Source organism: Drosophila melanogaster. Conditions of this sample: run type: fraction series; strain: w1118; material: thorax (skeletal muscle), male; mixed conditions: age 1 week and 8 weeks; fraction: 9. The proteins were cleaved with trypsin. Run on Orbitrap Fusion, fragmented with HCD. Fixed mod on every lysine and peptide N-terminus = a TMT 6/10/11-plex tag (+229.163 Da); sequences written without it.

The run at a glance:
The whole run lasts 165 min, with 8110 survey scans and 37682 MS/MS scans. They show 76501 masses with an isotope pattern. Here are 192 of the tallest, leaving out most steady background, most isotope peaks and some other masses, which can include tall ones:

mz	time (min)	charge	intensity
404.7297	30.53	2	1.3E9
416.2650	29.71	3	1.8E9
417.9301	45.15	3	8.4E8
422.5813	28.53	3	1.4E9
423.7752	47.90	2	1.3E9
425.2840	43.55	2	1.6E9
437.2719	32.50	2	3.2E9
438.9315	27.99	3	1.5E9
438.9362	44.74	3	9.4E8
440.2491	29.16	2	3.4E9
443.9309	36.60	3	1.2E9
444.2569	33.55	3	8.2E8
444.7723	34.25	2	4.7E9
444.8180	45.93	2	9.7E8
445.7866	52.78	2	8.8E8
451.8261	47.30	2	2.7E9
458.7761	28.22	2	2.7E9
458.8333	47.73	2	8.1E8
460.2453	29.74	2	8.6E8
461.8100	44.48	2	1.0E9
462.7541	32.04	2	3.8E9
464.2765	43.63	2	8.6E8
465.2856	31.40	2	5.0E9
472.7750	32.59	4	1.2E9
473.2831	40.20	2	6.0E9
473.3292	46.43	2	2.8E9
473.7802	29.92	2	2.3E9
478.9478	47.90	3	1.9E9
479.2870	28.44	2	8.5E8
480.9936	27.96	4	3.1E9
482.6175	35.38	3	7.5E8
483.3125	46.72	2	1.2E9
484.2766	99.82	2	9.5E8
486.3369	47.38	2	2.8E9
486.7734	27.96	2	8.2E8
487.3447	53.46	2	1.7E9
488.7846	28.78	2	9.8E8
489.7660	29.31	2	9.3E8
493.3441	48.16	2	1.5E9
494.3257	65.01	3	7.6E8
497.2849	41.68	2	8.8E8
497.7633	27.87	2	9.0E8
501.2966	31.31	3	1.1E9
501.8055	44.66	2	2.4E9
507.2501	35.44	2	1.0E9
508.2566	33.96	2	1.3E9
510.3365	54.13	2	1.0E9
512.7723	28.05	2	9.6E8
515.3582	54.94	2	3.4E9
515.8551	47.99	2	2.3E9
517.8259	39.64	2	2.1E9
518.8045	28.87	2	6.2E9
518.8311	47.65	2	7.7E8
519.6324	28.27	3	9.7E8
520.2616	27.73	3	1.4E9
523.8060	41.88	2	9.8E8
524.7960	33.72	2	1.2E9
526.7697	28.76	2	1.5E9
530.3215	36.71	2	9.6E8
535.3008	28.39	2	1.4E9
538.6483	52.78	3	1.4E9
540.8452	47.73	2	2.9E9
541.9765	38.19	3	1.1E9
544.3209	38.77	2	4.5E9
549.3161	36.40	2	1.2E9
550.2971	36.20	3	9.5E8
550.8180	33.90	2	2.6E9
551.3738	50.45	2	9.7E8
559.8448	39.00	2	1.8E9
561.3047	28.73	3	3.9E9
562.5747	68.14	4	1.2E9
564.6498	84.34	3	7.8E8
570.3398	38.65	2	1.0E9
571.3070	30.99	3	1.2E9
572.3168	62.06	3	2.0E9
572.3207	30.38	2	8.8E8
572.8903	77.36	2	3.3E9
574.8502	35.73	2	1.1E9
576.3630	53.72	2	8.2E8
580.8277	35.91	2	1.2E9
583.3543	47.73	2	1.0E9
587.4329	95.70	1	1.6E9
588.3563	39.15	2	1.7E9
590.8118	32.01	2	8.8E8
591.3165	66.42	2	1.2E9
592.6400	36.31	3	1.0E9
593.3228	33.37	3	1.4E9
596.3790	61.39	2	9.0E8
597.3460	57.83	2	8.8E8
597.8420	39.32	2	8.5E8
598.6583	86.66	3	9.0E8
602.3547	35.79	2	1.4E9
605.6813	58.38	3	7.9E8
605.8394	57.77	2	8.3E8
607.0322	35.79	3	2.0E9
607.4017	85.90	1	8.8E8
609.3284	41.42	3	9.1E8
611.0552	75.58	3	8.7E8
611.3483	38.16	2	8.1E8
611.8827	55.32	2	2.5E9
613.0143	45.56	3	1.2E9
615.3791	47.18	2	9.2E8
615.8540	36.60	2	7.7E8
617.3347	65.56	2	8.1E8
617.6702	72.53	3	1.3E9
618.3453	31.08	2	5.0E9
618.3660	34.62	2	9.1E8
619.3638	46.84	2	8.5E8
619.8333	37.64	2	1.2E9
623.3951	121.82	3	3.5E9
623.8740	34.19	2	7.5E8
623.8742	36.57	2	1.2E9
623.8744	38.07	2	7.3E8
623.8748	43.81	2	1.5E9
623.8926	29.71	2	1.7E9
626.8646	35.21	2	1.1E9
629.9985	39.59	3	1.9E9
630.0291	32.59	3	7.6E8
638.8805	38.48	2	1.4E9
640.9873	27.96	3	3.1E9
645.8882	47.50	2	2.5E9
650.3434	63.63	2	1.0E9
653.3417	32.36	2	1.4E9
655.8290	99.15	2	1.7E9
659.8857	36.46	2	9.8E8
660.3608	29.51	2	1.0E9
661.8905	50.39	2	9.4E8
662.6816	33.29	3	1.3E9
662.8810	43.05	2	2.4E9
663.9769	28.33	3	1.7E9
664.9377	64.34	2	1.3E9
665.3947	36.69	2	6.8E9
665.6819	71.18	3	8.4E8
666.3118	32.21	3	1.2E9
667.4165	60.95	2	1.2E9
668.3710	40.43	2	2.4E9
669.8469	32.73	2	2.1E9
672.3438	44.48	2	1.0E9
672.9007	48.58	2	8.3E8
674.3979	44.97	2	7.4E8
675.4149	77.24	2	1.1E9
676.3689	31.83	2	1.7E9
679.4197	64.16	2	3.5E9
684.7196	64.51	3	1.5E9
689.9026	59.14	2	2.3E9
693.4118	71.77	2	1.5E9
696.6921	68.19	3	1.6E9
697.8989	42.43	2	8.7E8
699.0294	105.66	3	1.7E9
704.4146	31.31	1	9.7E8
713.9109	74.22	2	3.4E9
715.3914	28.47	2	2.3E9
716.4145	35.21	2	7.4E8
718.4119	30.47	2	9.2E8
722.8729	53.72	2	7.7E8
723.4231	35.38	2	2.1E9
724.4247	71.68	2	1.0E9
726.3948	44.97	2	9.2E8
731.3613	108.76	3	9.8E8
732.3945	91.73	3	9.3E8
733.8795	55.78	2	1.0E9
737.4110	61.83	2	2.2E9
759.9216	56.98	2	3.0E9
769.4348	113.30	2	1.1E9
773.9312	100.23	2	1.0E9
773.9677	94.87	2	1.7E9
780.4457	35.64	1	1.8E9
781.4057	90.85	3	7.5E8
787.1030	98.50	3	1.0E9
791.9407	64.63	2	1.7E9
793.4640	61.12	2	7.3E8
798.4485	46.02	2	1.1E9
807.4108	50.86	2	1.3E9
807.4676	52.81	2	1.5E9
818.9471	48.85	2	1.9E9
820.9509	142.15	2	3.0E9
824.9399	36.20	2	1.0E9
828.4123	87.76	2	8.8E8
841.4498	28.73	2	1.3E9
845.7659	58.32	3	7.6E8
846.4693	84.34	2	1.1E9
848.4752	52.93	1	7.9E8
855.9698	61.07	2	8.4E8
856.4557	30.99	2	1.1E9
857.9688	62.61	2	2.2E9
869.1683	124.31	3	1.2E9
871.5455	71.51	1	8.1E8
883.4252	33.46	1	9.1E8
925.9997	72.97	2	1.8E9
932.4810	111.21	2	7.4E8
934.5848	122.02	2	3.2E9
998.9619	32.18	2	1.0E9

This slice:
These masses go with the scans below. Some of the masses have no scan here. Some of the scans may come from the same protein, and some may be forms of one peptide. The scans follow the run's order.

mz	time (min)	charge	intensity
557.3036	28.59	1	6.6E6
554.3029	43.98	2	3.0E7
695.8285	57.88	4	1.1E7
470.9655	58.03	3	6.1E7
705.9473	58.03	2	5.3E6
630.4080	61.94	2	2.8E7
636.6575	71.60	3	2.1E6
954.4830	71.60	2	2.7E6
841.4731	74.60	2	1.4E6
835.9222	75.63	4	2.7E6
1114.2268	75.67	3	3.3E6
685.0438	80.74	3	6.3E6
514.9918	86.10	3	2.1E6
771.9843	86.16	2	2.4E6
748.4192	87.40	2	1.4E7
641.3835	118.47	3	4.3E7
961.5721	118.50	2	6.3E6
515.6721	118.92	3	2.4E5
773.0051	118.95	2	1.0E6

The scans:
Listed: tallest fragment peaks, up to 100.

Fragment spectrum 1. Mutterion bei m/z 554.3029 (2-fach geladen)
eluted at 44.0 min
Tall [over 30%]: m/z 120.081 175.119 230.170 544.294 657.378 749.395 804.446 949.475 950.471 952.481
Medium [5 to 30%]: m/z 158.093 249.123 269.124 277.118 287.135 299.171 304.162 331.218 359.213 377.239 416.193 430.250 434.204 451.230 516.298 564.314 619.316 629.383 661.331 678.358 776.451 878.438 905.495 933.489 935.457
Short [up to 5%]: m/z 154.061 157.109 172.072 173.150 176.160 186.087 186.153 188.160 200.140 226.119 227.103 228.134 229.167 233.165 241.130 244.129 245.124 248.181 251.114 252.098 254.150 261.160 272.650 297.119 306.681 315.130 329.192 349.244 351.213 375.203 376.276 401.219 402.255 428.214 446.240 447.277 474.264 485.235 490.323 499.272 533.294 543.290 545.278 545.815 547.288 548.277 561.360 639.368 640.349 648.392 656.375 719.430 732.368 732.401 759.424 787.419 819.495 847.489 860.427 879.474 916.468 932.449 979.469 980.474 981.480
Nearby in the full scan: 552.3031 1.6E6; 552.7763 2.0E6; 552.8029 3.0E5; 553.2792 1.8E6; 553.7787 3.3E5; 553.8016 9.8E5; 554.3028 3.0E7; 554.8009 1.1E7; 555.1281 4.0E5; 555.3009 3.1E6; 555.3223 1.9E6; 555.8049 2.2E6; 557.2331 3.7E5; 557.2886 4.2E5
Assignments: 175.119 [y1+], 304.162 [y2+], 451.230 [y3+], 564.314 [y4+], 678.358 [y5+], 749.395 [y6+], 375.203 [y6++], 359.213 [b1+], 430.250 [b2+], 544.294 [b3+], 657.378 [b4+], 804.446 [b5+], 933.489 [b6+], 157.109 [y1-H2O+], 158.093 [y1-NH3+], 287.135 [y2-NH3+], 434.204 [y3-NH3+], 547.288 [y4-NH3+], 661.331 [y5-NH3+], 732.368 [y6-NH3+], 639.368 [b4-H2O+], 640.349 [b4-NH3+], 787.419 [b5-NH3+], 916.468 [b6-NH3+], 331.218 [a1+], 402.255 [a2+], 516.298 [a3+], 629.383 [a4+], 905.495 [a6+], 186.087 [AN internal], 200.140 [NI-CO internal], 228.134 [NI internal], 233.165 [IF-CO internal], 249.123 [FE-CO internal], 261.160 [IF internal], 277.118 [FE internal], 299.171 [ANI internal], 446.240 [ANIF internal], 120.081 [imm F], 230.170 [cleaved tag]
Match: EANIFER [0.50]; or EANLFER [0.50]
I/L variants: identical fragment masses.
Protein: aralkylamine N-acetyltransferase (AANATL6, A1ZBI8)
Probable second peptide in the scan: FLASAGASR [z=2] - 490.323 [b2+], 548.277 [y6+], 561.360 [b3+], 619.316 [y7+], 648.392 [b4+], 719.430 [b5+], 732.401 [y8+], 776.451 [b6+], 847.489 [b7+]

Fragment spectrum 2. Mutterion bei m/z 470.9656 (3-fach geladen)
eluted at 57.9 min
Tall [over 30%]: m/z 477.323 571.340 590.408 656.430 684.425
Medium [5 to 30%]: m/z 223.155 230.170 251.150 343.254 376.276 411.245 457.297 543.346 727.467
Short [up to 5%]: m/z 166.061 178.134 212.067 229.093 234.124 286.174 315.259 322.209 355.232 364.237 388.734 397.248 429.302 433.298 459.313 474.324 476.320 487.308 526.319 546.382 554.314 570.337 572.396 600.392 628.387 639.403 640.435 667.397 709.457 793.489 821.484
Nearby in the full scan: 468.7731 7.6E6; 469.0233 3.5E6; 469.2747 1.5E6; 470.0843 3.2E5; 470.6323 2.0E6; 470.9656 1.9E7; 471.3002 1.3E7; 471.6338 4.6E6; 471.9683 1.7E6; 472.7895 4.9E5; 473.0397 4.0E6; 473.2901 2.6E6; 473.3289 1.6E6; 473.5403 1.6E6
Assignments: 376.276 [y1+], 477.323 [y2+], 590.408 [y3+], 727.467 [y4+], 364.237 [y4++], 343.254 [b1+], 457.297 [b2+], 571.340 [b3+], 684.425 [b4+], 821.484 [b5+], 411.245 [b5++], 459.313 [y2-H2O+], 572.396 [y3-H2O+], 709.457 [y4-H2O+], 355.232 [y4-H2O++], 554.314 [b3-NH3+], 667.397 [b4-NH3+], 315.259 [a1+], 429.302 [a2+], 543.346 [a3+], 656.430 [a4+], 793.489 [a5+], 223.155 [LH-CO internal], 229.093 [NN internal], 251.150 [LH internal], 230.170 [cleaved tag]
Match: LNNLHLTK [0.99]
Protein: Large ribosomal subunit protein eL14 (RpL14, P55841)

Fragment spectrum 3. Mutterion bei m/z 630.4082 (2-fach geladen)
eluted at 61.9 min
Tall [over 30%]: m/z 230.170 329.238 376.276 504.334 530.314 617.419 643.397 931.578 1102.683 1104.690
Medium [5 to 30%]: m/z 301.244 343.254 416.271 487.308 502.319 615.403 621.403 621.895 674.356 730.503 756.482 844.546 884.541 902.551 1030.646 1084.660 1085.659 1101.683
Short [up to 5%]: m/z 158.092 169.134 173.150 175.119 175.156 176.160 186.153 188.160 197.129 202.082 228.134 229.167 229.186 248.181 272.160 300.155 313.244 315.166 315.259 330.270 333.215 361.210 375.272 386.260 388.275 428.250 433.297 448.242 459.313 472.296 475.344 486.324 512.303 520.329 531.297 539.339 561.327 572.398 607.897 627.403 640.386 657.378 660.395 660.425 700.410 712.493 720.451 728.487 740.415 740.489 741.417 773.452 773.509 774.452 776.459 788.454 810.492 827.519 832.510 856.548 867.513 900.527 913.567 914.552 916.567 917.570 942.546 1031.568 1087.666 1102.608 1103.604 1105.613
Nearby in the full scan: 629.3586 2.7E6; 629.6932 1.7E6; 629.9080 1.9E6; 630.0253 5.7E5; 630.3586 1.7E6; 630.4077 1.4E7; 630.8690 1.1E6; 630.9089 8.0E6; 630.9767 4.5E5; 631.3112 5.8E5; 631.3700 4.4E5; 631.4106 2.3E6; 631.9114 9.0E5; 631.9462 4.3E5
Assignments: 376.276 [y1+], 504.334 [y2+], 617.419 [y3+], 730.503 [y4+], 844.546 [y5+], 931.578 [y6+], 329.238 [b1+], 416.271 [b2+], 530.314 [b3+], 643.397 [b4+], 756.482 [b5+], 884.541 [b6+], 486.324 [y2-H2O+], 487.308 [y2-NH3+], 712.493 [y4-H2O+], 827.519 [y5-NH3+], 913.567 [y6-H2O+], 914.552 [y6-NH3+], 512.303 [b3-H2O+], 867.513 [b6-NH3+], 301.244 [a1+], 388.275 [a2+], 502.319 [a3+], 615.403 [a4+], 728.487 [a5+], 856.548 [a6+], 621.403 [parent-H2O++], 621.895 [parent-NH3++], 202.082 [SN internal], 228.134 [NI internal], 315.166 [SNI internal], 428.250 [SNIL internal], 230.170 [cleaved tag]
Match: VSNILQK [0.99]
Protein: Serine protease inhibitor 27A (Spn27A, Q9V3N1)

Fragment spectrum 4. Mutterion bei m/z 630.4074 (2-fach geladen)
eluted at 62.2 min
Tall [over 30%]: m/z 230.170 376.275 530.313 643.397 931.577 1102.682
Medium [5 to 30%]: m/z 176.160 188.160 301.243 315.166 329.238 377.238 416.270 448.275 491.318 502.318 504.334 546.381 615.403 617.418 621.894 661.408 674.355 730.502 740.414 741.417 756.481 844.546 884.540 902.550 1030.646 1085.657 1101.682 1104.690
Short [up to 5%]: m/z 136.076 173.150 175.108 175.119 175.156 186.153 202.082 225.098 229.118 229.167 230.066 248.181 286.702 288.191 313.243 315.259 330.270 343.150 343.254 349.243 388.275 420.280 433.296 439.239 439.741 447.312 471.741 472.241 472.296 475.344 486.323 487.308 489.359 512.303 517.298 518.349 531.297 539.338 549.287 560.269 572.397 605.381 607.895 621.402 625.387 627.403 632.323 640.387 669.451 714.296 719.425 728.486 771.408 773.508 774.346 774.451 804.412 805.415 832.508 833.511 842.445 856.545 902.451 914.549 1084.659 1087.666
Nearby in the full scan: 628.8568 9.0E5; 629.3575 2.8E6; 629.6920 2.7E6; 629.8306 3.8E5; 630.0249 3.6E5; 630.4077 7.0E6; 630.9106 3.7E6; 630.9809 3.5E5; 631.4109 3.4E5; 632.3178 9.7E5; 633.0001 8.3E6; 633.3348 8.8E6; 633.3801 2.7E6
The same precursor as scan 3 and at about the same time. Shared peaks include scan 3's b5+, b6+, y1+, y2+, y3+, y4+, y5+ and y6+.
Assignments: 376.275 [y1+], 504.334 [y2+], 617.418 [y3+], 730.502 [y4+], 844.546 [y5+], 931.577 [y6+], 329.238 [b1+], 416.270 [b2+], 530.313 [b3+], 643.397 [b4+], 756.481 [b5+], 884.540 [b6+], 486.323 [y2-H2O+], 487.308 [y2-NH3+], 914.549 [y6-NH3+], 512.303 [b3-H2O+], 625.387 [b4-H2O+], 301.243 [a1+], 388.275 [a2+], 502.318 [a3+], 615.403 [a4+], 728.486 [a5+], 856.545 [a6+], 621.402 [parent-H2O++], 621.894 [parent-NH3++], 202.082 [SN internal], 315.166 [SNI internal], 230.170 [cleaved tag]
Match: VSNILQK [0.99]
Protein: Serine protease inhibitor 27A (Spn27A, Q9V3N1)

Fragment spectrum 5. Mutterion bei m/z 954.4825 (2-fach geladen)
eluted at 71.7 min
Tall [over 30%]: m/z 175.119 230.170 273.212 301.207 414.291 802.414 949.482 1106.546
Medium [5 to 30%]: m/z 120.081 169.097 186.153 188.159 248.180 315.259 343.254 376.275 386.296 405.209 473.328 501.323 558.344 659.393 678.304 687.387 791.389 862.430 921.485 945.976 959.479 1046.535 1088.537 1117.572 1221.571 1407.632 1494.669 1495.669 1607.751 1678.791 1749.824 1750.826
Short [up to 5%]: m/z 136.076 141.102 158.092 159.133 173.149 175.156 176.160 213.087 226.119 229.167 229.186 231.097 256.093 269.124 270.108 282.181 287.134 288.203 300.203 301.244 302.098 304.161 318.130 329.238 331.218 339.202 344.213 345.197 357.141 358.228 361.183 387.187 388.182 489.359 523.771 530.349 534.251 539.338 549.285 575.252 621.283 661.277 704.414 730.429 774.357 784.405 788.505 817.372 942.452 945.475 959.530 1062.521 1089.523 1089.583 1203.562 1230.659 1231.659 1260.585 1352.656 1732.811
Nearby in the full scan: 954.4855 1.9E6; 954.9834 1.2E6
Assignments: 175.119 [y1+], 304.161 [y2+], 405.209 [y3+], 534.251 [y4+], 621.283 [y5+], 678.304 [y6+], 791.389 [y7+], 862.430 [y8+], 959.479 [y9+], 1106.546 [y10+], 1221.571 [y11+], 1407.632 [y13+], 1494.669 [y14+], 1607.751 [y15+], 301.207 [b1+], 414.291 [b2+], 501.323 [b3+], 558.344 [b4+], 687.387 [b5+], 802.414 [b6+], 949.482 [b7+], 1046.535 [b8+], 1117.572 [b9+], 1230.659 [b10+], 158.092 [y1-NH3+], 287.134 [y2-NH3+], 388.182 [y3-NH3+], 661.277 [y6-NH3+], 774.357 [y7-NH3+], 942.452 [y9-NH3+], 1088.537 [y10-H2O+], 1089.523 [y10-NH3+], 1203.562 [y11-H2O+], 784.405 [b6-H2O+], 273.212 [a1+], 386.296 [a2+], 473.328 [a3+], 530.349 [a4+], 659.393 [a5+], 921.485 [a7+], 1089.583 [a9+], 945.475 [parent-H2O++], 945.976 [parent-NH3++], 141.102 [PA-CO internal], 169.097 [PA internal], 213.087 [ET-H2O internal], 231.097 [ET internal], 282.181 [PAL internal], 302.098 [GED internal], 318.130 [SET internal], 339.202 [PALG internal], 387.187 [LSGE internal], 120.081 [imm F], 230.170 [cleaved tag], 1231.659 [b10+ isotope], 1495.669 [y14+ isotope]
Match: ALSGEDFPALGSETER [0.99]
Protein: Eukaryotic translation initiation factor 2D (eIF2D, Q9NG60)

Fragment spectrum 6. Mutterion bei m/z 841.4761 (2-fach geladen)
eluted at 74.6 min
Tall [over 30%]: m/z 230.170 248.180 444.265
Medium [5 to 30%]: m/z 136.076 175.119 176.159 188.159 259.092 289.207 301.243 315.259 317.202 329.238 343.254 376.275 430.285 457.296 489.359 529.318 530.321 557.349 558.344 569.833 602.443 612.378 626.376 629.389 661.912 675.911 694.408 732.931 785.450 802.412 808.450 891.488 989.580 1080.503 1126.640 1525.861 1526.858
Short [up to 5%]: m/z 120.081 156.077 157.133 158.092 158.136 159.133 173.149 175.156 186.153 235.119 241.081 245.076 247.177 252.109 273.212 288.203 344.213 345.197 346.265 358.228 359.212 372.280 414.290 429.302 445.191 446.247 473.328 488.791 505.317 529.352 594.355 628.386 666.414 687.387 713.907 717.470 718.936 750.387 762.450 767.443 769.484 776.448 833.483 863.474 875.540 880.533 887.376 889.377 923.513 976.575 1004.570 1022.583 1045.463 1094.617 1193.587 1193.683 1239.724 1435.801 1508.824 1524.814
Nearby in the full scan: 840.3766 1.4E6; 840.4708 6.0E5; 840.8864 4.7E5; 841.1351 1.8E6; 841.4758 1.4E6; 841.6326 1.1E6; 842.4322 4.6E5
Assignments: 376.275 [y1+], 489.359 [y2+], 602.443 [y3+], 717.470 [y4+], 880.533 [y5+], 317.202 [b1+], 430.285 [b2+], 558.344 [b3+], 687.387 [b4+], 802.412 [b5+], 1080.503 [b7+], 1193.587 [b8+], 289.207 [a1+], 136.076 [imm Y], 230.170 [cleaved tag]
Match: SLQEDYDIIK [0.90]
Protein: Protein Aatf (Aatf, Q9VM95)

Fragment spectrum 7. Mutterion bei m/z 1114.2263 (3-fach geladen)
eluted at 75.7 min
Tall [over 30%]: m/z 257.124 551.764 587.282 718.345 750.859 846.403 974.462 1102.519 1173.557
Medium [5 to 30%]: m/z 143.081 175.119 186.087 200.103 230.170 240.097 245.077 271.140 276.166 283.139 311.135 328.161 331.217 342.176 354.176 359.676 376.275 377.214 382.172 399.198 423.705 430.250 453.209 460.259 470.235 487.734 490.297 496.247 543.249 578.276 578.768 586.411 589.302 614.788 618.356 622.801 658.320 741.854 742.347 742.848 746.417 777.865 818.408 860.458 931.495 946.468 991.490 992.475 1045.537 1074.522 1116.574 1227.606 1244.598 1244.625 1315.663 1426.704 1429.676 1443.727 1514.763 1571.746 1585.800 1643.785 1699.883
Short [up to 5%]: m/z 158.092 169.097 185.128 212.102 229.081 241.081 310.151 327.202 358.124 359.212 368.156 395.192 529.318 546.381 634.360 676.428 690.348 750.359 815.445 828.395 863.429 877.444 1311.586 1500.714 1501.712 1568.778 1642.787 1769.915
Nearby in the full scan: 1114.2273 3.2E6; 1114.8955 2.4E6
Assignments: 175.119 [y1+], 276.166 [y2+], 377.214 [y3+], 490.297 [y4+], 618.356 [y5+], 746.417 [y6+], 860.458 [y7+], 931.495 [y8+], 1045.537 [y9+], 1116.574 [y10+], 1244.625 [y11+], 1315.663 [y12+], 1443.727 [y13+], 1514.763 [y14+], 1585.800 [y15+], 1769.915 [y17+], 331.217 [b1+], 460.259 [b2+], 589.302 [b3+], 718.345 [b4+], 846.403 [b5+], 974.462 [b6+], 1102.519 [b7+], 1173.557 [b8+], 1244.598 [b9+], 1429.676 [b11+], 1500.714 [b12+], 1571.746 [b13+], 1642.787 [b14+], 158.092 [y1-NH3+], 1227.606 [y11-NH3+], 1426.704 [y13-NH3+], 1568.778 [y15-NH3+], 828.395 [b5-H2O+], 690.348 [a4+], 818.408 [a5+], 946.468 [a6+], 1074.522 [a7+], 143.081 [AA internal], 185.128 [AI internal], 186.087 [AN internal], 200.103 [QA internal], 257.124 [QQ internal], 271.140 [QAA internal], 327.202 [AAAI internal], 328.161 [QQA internal], 342.176 [QAAA internal], 399.198 [QQAA internal], 230.170 [cleaved tag], 1501.712 [b12+ isotope], 1643.785 [b14+ isotope]
Match: TEEEQQQAAANAAAIAAQAQANANQQLTTR [0.99]
Protein: BcDNA.GH06032 (BcDNA.GH06032, Q9Y139)

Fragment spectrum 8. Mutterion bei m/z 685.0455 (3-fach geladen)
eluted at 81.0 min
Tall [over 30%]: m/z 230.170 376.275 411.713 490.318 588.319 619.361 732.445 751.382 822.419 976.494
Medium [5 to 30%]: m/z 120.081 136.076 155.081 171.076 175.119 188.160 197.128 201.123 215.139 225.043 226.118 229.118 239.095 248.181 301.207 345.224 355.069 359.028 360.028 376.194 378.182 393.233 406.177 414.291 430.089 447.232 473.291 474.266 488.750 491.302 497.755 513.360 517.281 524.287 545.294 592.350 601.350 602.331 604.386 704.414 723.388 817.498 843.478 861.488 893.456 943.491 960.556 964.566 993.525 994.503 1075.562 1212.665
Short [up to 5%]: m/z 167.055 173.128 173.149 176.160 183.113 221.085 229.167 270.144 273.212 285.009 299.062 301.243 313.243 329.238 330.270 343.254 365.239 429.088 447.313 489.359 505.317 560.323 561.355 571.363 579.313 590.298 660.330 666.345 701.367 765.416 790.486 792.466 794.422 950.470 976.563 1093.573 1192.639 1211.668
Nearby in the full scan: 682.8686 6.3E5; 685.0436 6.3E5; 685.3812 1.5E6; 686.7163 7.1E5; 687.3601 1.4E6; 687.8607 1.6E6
Assignments: 376.275 [y1+], 490.318 [y2+], 619.361 [y3+], 732.445 [y4+], 861.488 [y5+], 960.556 [y6+], 517.281 [b3+], 588.319 [b4+], 751.382 [b5+], 822.419 [b6+], 893.456 [b7+], 994.503 [b8+], 1093.573 [b9+], 1192.639 [b10+], 473.291 [y2-NH3+], 601.350 [y3-H2O+], 602.331 [y3-NH3+], 843.478 [y5-H2O+], 976.494 [b8-H2O+], 1075.562 [b9-H2O+], 560.323 [a4+], 723.388 [a5+], 794.422 [a6+], 173.128 [TV-CO internal], 183.113 [TV-H2O internal], 201.123 [TV internal], 229.118 [VE internal], 136.076 [imm Y], 230.170 [cleaved tag]
Match: GTEAYAATVVEIENK [0.99]
Protein: Serine protease inhibitor 27A (Spn27A, Q9V3N1)

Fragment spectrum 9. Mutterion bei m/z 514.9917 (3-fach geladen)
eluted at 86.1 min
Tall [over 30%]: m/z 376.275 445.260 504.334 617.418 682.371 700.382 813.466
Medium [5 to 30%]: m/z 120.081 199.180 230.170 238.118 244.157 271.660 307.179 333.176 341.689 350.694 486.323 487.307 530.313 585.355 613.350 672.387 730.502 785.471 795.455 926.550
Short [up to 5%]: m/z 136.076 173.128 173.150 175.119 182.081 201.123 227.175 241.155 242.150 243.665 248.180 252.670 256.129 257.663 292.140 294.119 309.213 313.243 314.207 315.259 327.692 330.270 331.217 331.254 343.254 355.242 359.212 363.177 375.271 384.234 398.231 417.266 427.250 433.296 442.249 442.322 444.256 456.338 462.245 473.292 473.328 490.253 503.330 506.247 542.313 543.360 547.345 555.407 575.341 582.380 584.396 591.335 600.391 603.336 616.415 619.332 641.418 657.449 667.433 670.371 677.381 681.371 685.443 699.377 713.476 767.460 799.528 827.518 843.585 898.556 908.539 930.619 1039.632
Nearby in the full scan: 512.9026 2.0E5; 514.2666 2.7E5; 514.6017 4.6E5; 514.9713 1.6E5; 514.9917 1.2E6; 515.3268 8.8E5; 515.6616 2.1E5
Assignments: 376.275 [y1+], 504.334 [y2+], 252.670 [y2++], 617.418 [y3+], 309.213 [y3++], 730.502 [y4+], 843.585 [y5+], 930.619 [y6+], 331.217 [b1+], 445.260 [b2+], 542.313 [b3+], 613.350 [b4+], 700.382 [b5+], 813.466 [b6+], 926.550 [b7+], 1039.632 [b8+], 486.323 [y2-H2O+], 487.307 [y2-NH3+], 244.157 [y2-NH3++], 600.391 [y3-NH3+], 713.476 [y4-NH3+], 427.250 [b2-H2O+], 682.371 [b5-H2O+], 795.455 [b6-H2O+], 908.539 [b7-H2O+], 417.266 [a2+], 585.355 [a4+], 672.387 [a5+], 785.471 [a6+], 898.556 [a7+], 173.128 [SL-CO internal], 199.180 [LL-CO internal], 201.123 [SL internal], 227.175 [LL internal], 238.118 [PAS-H2O internal], 242.150 [IQ internal], 256.129 [PAS internal], 314.207 [SLL internal], 230.170 [cleaved tag]
Match: TNPASLLIQK [0.99]
Protein: Jiangshi, isoform A (js, Q9VEW1)

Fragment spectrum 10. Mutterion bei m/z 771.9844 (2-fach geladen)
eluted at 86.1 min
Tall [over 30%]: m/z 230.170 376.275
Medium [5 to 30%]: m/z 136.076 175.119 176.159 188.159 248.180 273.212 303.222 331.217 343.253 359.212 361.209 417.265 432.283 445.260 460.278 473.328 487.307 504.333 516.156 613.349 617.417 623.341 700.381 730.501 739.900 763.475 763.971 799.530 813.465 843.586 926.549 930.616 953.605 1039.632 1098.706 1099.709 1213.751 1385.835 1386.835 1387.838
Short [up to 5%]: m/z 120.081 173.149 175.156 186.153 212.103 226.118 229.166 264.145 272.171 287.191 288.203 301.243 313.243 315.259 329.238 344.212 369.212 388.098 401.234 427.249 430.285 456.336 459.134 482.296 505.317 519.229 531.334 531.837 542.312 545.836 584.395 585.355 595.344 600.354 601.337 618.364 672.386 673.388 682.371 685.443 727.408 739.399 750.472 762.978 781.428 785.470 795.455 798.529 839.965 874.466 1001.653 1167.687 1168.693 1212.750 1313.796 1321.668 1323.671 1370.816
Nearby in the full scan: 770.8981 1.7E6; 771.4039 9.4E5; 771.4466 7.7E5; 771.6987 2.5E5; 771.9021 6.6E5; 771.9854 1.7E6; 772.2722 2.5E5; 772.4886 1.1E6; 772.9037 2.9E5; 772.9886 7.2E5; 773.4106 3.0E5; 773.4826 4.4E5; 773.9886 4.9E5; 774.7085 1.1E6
The same neutral mass as scan 9, at another charge and at about the same time. Shared peaks include scan 9's b7+, b8+, y1+, y2+, y3+, y4+, y5+ and y6+.
Assignments: 376.275 [y1+], 504.333 [y2+], 617.417 [y3+], 730.501 [y4+], 843.586 [y5+], 930.616 [y6+], 1001.653 [y7+], 1098.706 [y8+], 1212.750 [y9+], 331.217 [b1+], 445.260 [b2+], 542.312 [b3+], 613.349 [b4+], 700.381 [b5+], 813.465 [b6+], 926.549 [b7+], 1039.632 [b8+], 1167.687 [b9+], 487.307 [y2-NH3+], 427.249 [b2-H2O+], 595.344 [b4-H2O+], 682.371 [b5-H2O+], 795.455 [b6-H2O+], 303.222 [a1+], 417.265 [a2+], 585.355 [a4+], 672.386 [a5+], 785.470 [a6+], 762.978 [parent-H2O++], 763.475 [parent-NH3++], 212.103 [NP internal], 369.212 [PASL internal], 482.296 [PASLL internal], 230.170 [cleaved tag], 763.971 [parent-NH3++ isotope], 1099.709 [y8+ isotope], 1168.693 [b9+ isotope]
Match: TNPASLLIQK [0.99]
Protein: Jiangshi, isoform A (js, Q9VEW1)

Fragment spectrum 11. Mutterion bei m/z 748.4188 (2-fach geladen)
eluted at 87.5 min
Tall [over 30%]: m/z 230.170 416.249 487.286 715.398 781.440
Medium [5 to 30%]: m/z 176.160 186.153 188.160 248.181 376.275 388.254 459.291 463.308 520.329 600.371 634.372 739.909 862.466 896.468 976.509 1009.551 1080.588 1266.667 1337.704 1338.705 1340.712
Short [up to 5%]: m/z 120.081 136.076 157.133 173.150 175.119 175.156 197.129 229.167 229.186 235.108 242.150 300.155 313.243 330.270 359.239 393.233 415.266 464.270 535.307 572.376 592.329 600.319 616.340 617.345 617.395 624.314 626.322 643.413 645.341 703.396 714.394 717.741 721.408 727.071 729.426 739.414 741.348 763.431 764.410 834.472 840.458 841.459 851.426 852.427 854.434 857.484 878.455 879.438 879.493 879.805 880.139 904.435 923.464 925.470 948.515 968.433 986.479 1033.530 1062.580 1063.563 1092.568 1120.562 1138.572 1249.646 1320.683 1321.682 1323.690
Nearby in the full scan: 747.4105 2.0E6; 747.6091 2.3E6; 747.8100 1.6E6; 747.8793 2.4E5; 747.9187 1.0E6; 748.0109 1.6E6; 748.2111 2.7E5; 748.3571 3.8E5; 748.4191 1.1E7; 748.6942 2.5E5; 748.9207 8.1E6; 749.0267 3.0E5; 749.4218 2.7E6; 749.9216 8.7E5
Assignments: 376.275 [y1+], 463.308 [y2+], 520.329 [y3+], 634.372 [y4+], 781.440 [y5+], 896.468 [y6+], 1009.551 [y7+], 1080.588 [y8+], 416.249 [b1+], 487.286 [b2+], 600.371 [b3+], 715.398 [b4+], 862.466 [b5+], 976.509 [b6+], 1033.530 [b7+], 1120.562 [b8+], 617.345 [y4-NH3+], 763.431 [y5-H2O+], 764.410 [y5-NH3+], 878.455 [y6-H2O+], 879.438 [y6-NH3+], 1062.580 [y8-H2O+], 1063.563 [y8-NH3+], 388.254 [a1+], 459.291 [a2+], 572.376 [a3+], 834.472 [a5+], 948.515 [a6+], 1092.568 [a8+], 739.414 [parent-H2O++], 739.909 [parent-NH3++], 300.155 [ALD internal], 120.081 [imm F], 230.170 [cleaved tag]
Match: WALDFNGSK [0.99]
Protein: ER membrane protein complex subunit 4 (EMC4, Q9VNQ3)

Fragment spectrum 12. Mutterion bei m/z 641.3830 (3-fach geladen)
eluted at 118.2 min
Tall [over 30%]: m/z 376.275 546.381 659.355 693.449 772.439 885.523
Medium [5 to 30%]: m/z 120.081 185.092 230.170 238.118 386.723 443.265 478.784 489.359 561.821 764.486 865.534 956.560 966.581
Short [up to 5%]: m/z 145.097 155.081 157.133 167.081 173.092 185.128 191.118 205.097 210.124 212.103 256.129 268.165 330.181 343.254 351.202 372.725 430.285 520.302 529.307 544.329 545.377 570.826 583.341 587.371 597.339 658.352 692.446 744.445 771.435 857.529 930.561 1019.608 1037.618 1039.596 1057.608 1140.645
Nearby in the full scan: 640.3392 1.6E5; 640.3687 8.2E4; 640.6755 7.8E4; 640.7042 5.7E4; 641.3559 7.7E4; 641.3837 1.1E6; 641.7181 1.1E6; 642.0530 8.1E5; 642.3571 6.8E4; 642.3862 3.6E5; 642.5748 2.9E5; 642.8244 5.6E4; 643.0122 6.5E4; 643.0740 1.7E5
Assignments: 376.275 [y1+], 489.359 [y2+], 546.381 [y3+], 693.449 [y4+], 764.486 [y5+], 865.534 [y6+], 966.581 [y7+], 1037.618 [y8+], 343.254 [b1+], 430.285 [b2+], 544.329 [b3+], 659.355 [b4+], 772.439 [b5+], 885.523 [b6+], 956.560 [b7+], 1057.608 [b8+], 1019.608 [y8-H2O+], 1039.596 [b8-H2O+], 1140.645 [b9-H2O+], 744.445 [a5+], 857.529 [a6+], 145.097 [AT-CO internal], 155.081 [AT-H2O internal], 157.133 [IA-CO internal], 173.092 [AT internal], 185.128 [IA internal], 205.097 [FG internal], 120.081 [imm F], 230.170 [cleaved tag]
Match: LSNDIIATTAFGLK [0.99]
Protein: Cytochrome P450 9b2 (Cyp9b2, Q9V4I1)

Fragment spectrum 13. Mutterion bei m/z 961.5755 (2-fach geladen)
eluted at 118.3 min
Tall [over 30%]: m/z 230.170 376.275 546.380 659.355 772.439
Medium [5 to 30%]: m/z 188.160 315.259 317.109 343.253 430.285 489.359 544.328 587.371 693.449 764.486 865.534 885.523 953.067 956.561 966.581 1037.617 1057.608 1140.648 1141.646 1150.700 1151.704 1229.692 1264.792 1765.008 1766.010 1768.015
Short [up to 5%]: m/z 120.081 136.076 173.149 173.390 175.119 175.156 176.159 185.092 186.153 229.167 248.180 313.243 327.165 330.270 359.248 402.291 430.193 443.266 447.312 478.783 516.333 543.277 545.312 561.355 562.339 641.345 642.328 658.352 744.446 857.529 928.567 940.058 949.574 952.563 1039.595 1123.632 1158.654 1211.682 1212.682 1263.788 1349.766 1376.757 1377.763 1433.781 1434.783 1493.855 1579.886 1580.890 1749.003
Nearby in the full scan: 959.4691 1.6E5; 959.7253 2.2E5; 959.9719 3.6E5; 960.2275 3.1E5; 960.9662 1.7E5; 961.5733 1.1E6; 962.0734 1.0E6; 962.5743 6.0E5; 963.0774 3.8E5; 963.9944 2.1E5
Same neutral mass as scan 12, at another charge and at about the same time. Shared peaks include that scan's y1+, y2+, y3+, y4+, y5+, y6+, y7+ and y8+.
Assignments: 376.275 [y1+], 489.359 [y2+], 546.380 [y3+], 693.449 [y4+], 764.486 [y5+], 865.534 [y6+], 966.581 [y7+], 1037.617 [y8+], 1150.700 [y9+], 1263.788 [y10+], 1579.886 [y13+], 343.253 [b1+], 430.285 [b2+], 544.328 [b3+], 659.355 [b4+], 772.439 [b5+], 885.523 [b6+], 956.561 [b7+], 1057.608 [b8+], 1158.654 [b9+], 1229.692 [b10+], 1376.757 [b11+], 1433.781 [b12+], 359.248 [y1-NH3+], 641.345 [b4-H2O+], 642.328 [b4-NH3+], 1039.595 [b8-H2O+], 1140.648 [b9-H2O+], 1211.682 [b10-H2O+], 315.259 [a1+], 402.291 [a2+], 516.333 [a3+], 744.446 [a5+], 857.529 [a6+], 928.567 [a7+], 952.563 [parent-H2O++], 317.109 [SND internal], 430.193 [SNDI internal], 120.081 [imm F], 230.170 [cleaved tag], 1141.646 [b9-H2O+ isotope], 1212.682 [b10-H2O+ isotope], 1377.763 [b11+ isotope], 1434.783 [b12+ isotope]
Match: LSNDIIATTAFGLK [0.99]
Protein: Cytochrome P450 9b2 (Cyp9b2, Q9V4I1)

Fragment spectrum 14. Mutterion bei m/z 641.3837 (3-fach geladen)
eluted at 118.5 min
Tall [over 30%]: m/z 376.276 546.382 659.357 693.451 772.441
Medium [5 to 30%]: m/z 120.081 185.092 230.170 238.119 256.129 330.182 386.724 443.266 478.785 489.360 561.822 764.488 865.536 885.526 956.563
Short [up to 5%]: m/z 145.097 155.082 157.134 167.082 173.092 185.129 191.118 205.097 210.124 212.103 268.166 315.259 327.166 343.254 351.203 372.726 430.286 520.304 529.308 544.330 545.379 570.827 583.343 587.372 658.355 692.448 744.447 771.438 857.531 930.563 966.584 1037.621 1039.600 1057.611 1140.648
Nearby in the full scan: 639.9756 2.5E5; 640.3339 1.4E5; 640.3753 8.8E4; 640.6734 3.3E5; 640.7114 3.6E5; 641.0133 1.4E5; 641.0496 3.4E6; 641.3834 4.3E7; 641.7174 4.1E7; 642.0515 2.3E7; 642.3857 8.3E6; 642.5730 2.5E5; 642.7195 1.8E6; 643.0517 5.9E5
Same precursor as scan 12 and at about the same time. Shared peaks include scan 12's y1+, y2+, y3+, y4+, y5+, y6+, y7+ and y8+.
Assignments: 376.276 [y1+], 489.360 [y2+], 546.382 [y3+], 693.451 [y4+], 764.488 [y5+], 865.536 [y6+], 966.584 [y7+], 1037.621 [y8+], 343.254 [b1+], 430.286 [b2+], 544.330 [b3+], 659.357 [b4+], 772.441 [b5+], 885.526 [b6+], 956.563 [b7+], 1057.611 [b8+], 1039.600 [b8-H2O+], 1140.648 [b9-H2O+], 315.259 [a1+], 744.447 [a5+], 857.531 [a6+], 145.097 [AT-CO internal], 155.082 [AT-H2O internal], 157.134 [IA-CO internal], 173.092 [AT internal], 185.129 [IA internal], 205.097 [FG internal], 120.081 [imm F], 230.170 [cleaved tag]
Match: LSNDIIATTAFGLK [0.99]
Protein: Cytochrome P450 9b2 (Cyp9b2, Q9V4I1)

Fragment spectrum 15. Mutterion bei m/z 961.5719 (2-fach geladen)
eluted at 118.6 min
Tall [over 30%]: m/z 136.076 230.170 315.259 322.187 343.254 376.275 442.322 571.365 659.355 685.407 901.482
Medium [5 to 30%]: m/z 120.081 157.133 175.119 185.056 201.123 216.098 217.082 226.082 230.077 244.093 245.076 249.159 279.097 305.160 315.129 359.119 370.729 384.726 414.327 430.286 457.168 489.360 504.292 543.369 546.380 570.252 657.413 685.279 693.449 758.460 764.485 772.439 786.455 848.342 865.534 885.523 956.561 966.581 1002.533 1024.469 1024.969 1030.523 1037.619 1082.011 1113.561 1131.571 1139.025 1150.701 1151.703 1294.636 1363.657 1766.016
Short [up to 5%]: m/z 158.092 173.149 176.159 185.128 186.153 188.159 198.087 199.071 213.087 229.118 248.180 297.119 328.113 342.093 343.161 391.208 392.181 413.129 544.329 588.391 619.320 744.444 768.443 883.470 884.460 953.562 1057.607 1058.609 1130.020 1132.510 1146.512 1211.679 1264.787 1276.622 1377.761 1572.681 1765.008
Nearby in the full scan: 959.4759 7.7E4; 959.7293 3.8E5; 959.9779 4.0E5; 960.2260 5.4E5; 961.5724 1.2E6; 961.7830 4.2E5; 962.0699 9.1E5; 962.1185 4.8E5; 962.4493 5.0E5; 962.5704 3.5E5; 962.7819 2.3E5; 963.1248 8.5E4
The same neutral mass as scan 14, in a different charge state and at about the same time. Shared peaks include scan 14's y1+, y2+, y3+, y4+, y5+, y6+, y7+ and y8+.
Assignments: 376.275 [y1+], 489.360 [y2+], 546.380 [y3+], 693.449 [y4+], 764.485 [y5+], 865.534 [y6+], 966.581 [y7+], 1037.619 [y8+], 1150.701 [y9+], 343.254 [b1+], 430.286 [b2+], 544.329 [b3+], 659.355 [b4+], 772.439 [b5+], 885.523 [b6+], 956.561 [b7+], 1057.607 [b8+], 1211.679 [b10-H2O+], 315.259 [a1+], 744.444 [a5+], 343.161 [NDI internal], 120.081 [imm F], 230.170 [cleaved tag], 1151.703 [y9+ isotope]
Match: LSNDIIATTAFGLK [0.99]
Protein: Cytochrome P450 9b2 (Cyp9b2, Q9V4I1)

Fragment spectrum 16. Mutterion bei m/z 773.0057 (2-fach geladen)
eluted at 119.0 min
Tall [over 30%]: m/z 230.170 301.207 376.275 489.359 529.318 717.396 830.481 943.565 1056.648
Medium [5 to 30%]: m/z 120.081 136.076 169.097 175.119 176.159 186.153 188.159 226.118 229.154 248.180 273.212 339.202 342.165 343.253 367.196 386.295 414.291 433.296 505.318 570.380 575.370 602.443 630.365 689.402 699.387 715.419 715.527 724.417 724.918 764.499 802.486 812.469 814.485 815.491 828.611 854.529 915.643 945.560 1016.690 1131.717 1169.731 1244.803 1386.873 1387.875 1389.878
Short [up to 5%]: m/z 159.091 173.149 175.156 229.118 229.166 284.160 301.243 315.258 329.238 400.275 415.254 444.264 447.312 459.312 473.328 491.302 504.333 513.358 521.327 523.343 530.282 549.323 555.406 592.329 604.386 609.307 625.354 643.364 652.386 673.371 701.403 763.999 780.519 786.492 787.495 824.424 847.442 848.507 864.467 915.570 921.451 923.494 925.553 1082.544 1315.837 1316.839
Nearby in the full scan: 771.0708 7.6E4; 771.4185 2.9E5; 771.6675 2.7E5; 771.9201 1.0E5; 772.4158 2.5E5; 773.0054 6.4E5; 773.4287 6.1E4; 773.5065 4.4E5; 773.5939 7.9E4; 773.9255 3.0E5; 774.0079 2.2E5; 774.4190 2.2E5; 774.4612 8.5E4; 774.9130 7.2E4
Assignments: 376.275 [y1+], 489.359 [y2+], 602.443 [y3+], 715.527 [y4+], 828.611 [y5+], 915.643 [y6+], 1016.690 [y7+], 1131.717 [y8+], 1244.803 [y9+], 301.207 [b1+], 414.291 [b2+], 529.318 [b3+], 630.365 [b4+], 717.396 [b5+], 830.481 [b6+], 943.565 [b7+], 1056.648 [b8+], 1169.731 [b9+], 699.387 [b5-H2O+], 812.469 [b6-H2O+], 925.553 [b7-H2O+], 273.212 [a1+], 386.295 [a2+], 689.402 [a5+], 802.486 [a6+], 915.570 [a7+], 763.999 [parent-H2O++], 229.118 [LD internal], 415.254 [TSLL internal], 230.170 [cleaved tag], 764.499 [parent-H2O++ isotope]
Match: ALDTSLLLIK [0.99]
Protein: Nucleolar protein 14 homolog (l(3)07882, Q9VEJ2)

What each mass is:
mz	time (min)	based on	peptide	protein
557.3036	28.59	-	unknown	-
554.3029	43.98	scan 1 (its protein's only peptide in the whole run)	EANIFER (I or L uncertain)	AANATL6 (rests on one peptide)
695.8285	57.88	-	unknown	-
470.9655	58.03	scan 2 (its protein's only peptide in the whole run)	LNNLHLTK	RpL14 (rests on one peptide)
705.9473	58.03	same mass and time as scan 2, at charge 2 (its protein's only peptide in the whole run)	LNNLHLTK	RpL14 (rests on one peptide)
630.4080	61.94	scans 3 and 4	VSNILQK	Spn27A
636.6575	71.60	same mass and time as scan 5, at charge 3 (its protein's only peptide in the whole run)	ALSGEDFPALGSETER	eIF2D (rests on one peptide)
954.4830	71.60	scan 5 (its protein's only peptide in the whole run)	ALSGEDFPALGSETER	eIF2D (rests on one peptide)
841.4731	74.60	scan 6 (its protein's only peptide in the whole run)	SLQEDYDIIK	Aatf (rests on one peptide)
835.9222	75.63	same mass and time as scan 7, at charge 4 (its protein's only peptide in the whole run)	TEEEQQQAAANAAAIAAQAQANANQQLTTR	BcDNA.GH06032 (Q9Y139) (rests on one peptide)
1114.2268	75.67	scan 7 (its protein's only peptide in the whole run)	TEEEQQQAAANAAAIAAQAQANANQQLTTR	BcDNA.GH06032 (Q9Y139) (rests on one peptide)
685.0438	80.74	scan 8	GTEAYAATVVEIENK	Spn27A
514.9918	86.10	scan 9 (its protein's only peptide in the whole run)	TNPASLLIQK	Jiangshi, isoform A (Q9VEW1) (rests on one peptide)
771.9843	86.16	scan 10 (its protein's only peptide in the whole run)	TNPASLLIQK	Jiangshi, isoform A (Q9VEW1) (rests on one peptide)
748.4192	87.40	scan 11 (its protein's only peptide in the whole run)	WALDFNGSK	EMC4 (rests on one peptide)
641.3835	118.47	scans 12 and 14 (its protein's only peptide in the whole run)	LSNDIIATTAFGLK	Cyp9b2 (rests on one peptide)
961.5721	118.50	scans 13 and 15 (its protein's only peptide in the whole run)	LSNDIIATTAFGLK	Cyp9b2 (rests on one peptide)
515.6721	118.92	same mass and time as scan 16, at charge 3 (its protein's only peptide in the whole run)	ALDTSLLLIK	l(3)07882 (rests on one peptide)
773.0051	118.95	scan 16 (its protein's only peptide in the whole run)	ALDTSLLLIK	l(3)07882 (rests on one peptide)

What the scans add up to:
- Scans 3, 4 and 8: 2 peptides of Serine protease inhibitor 27A (Spn27A, Q9V3N1). These scans cover residues 377-383 and 392-406 of its 447 residues.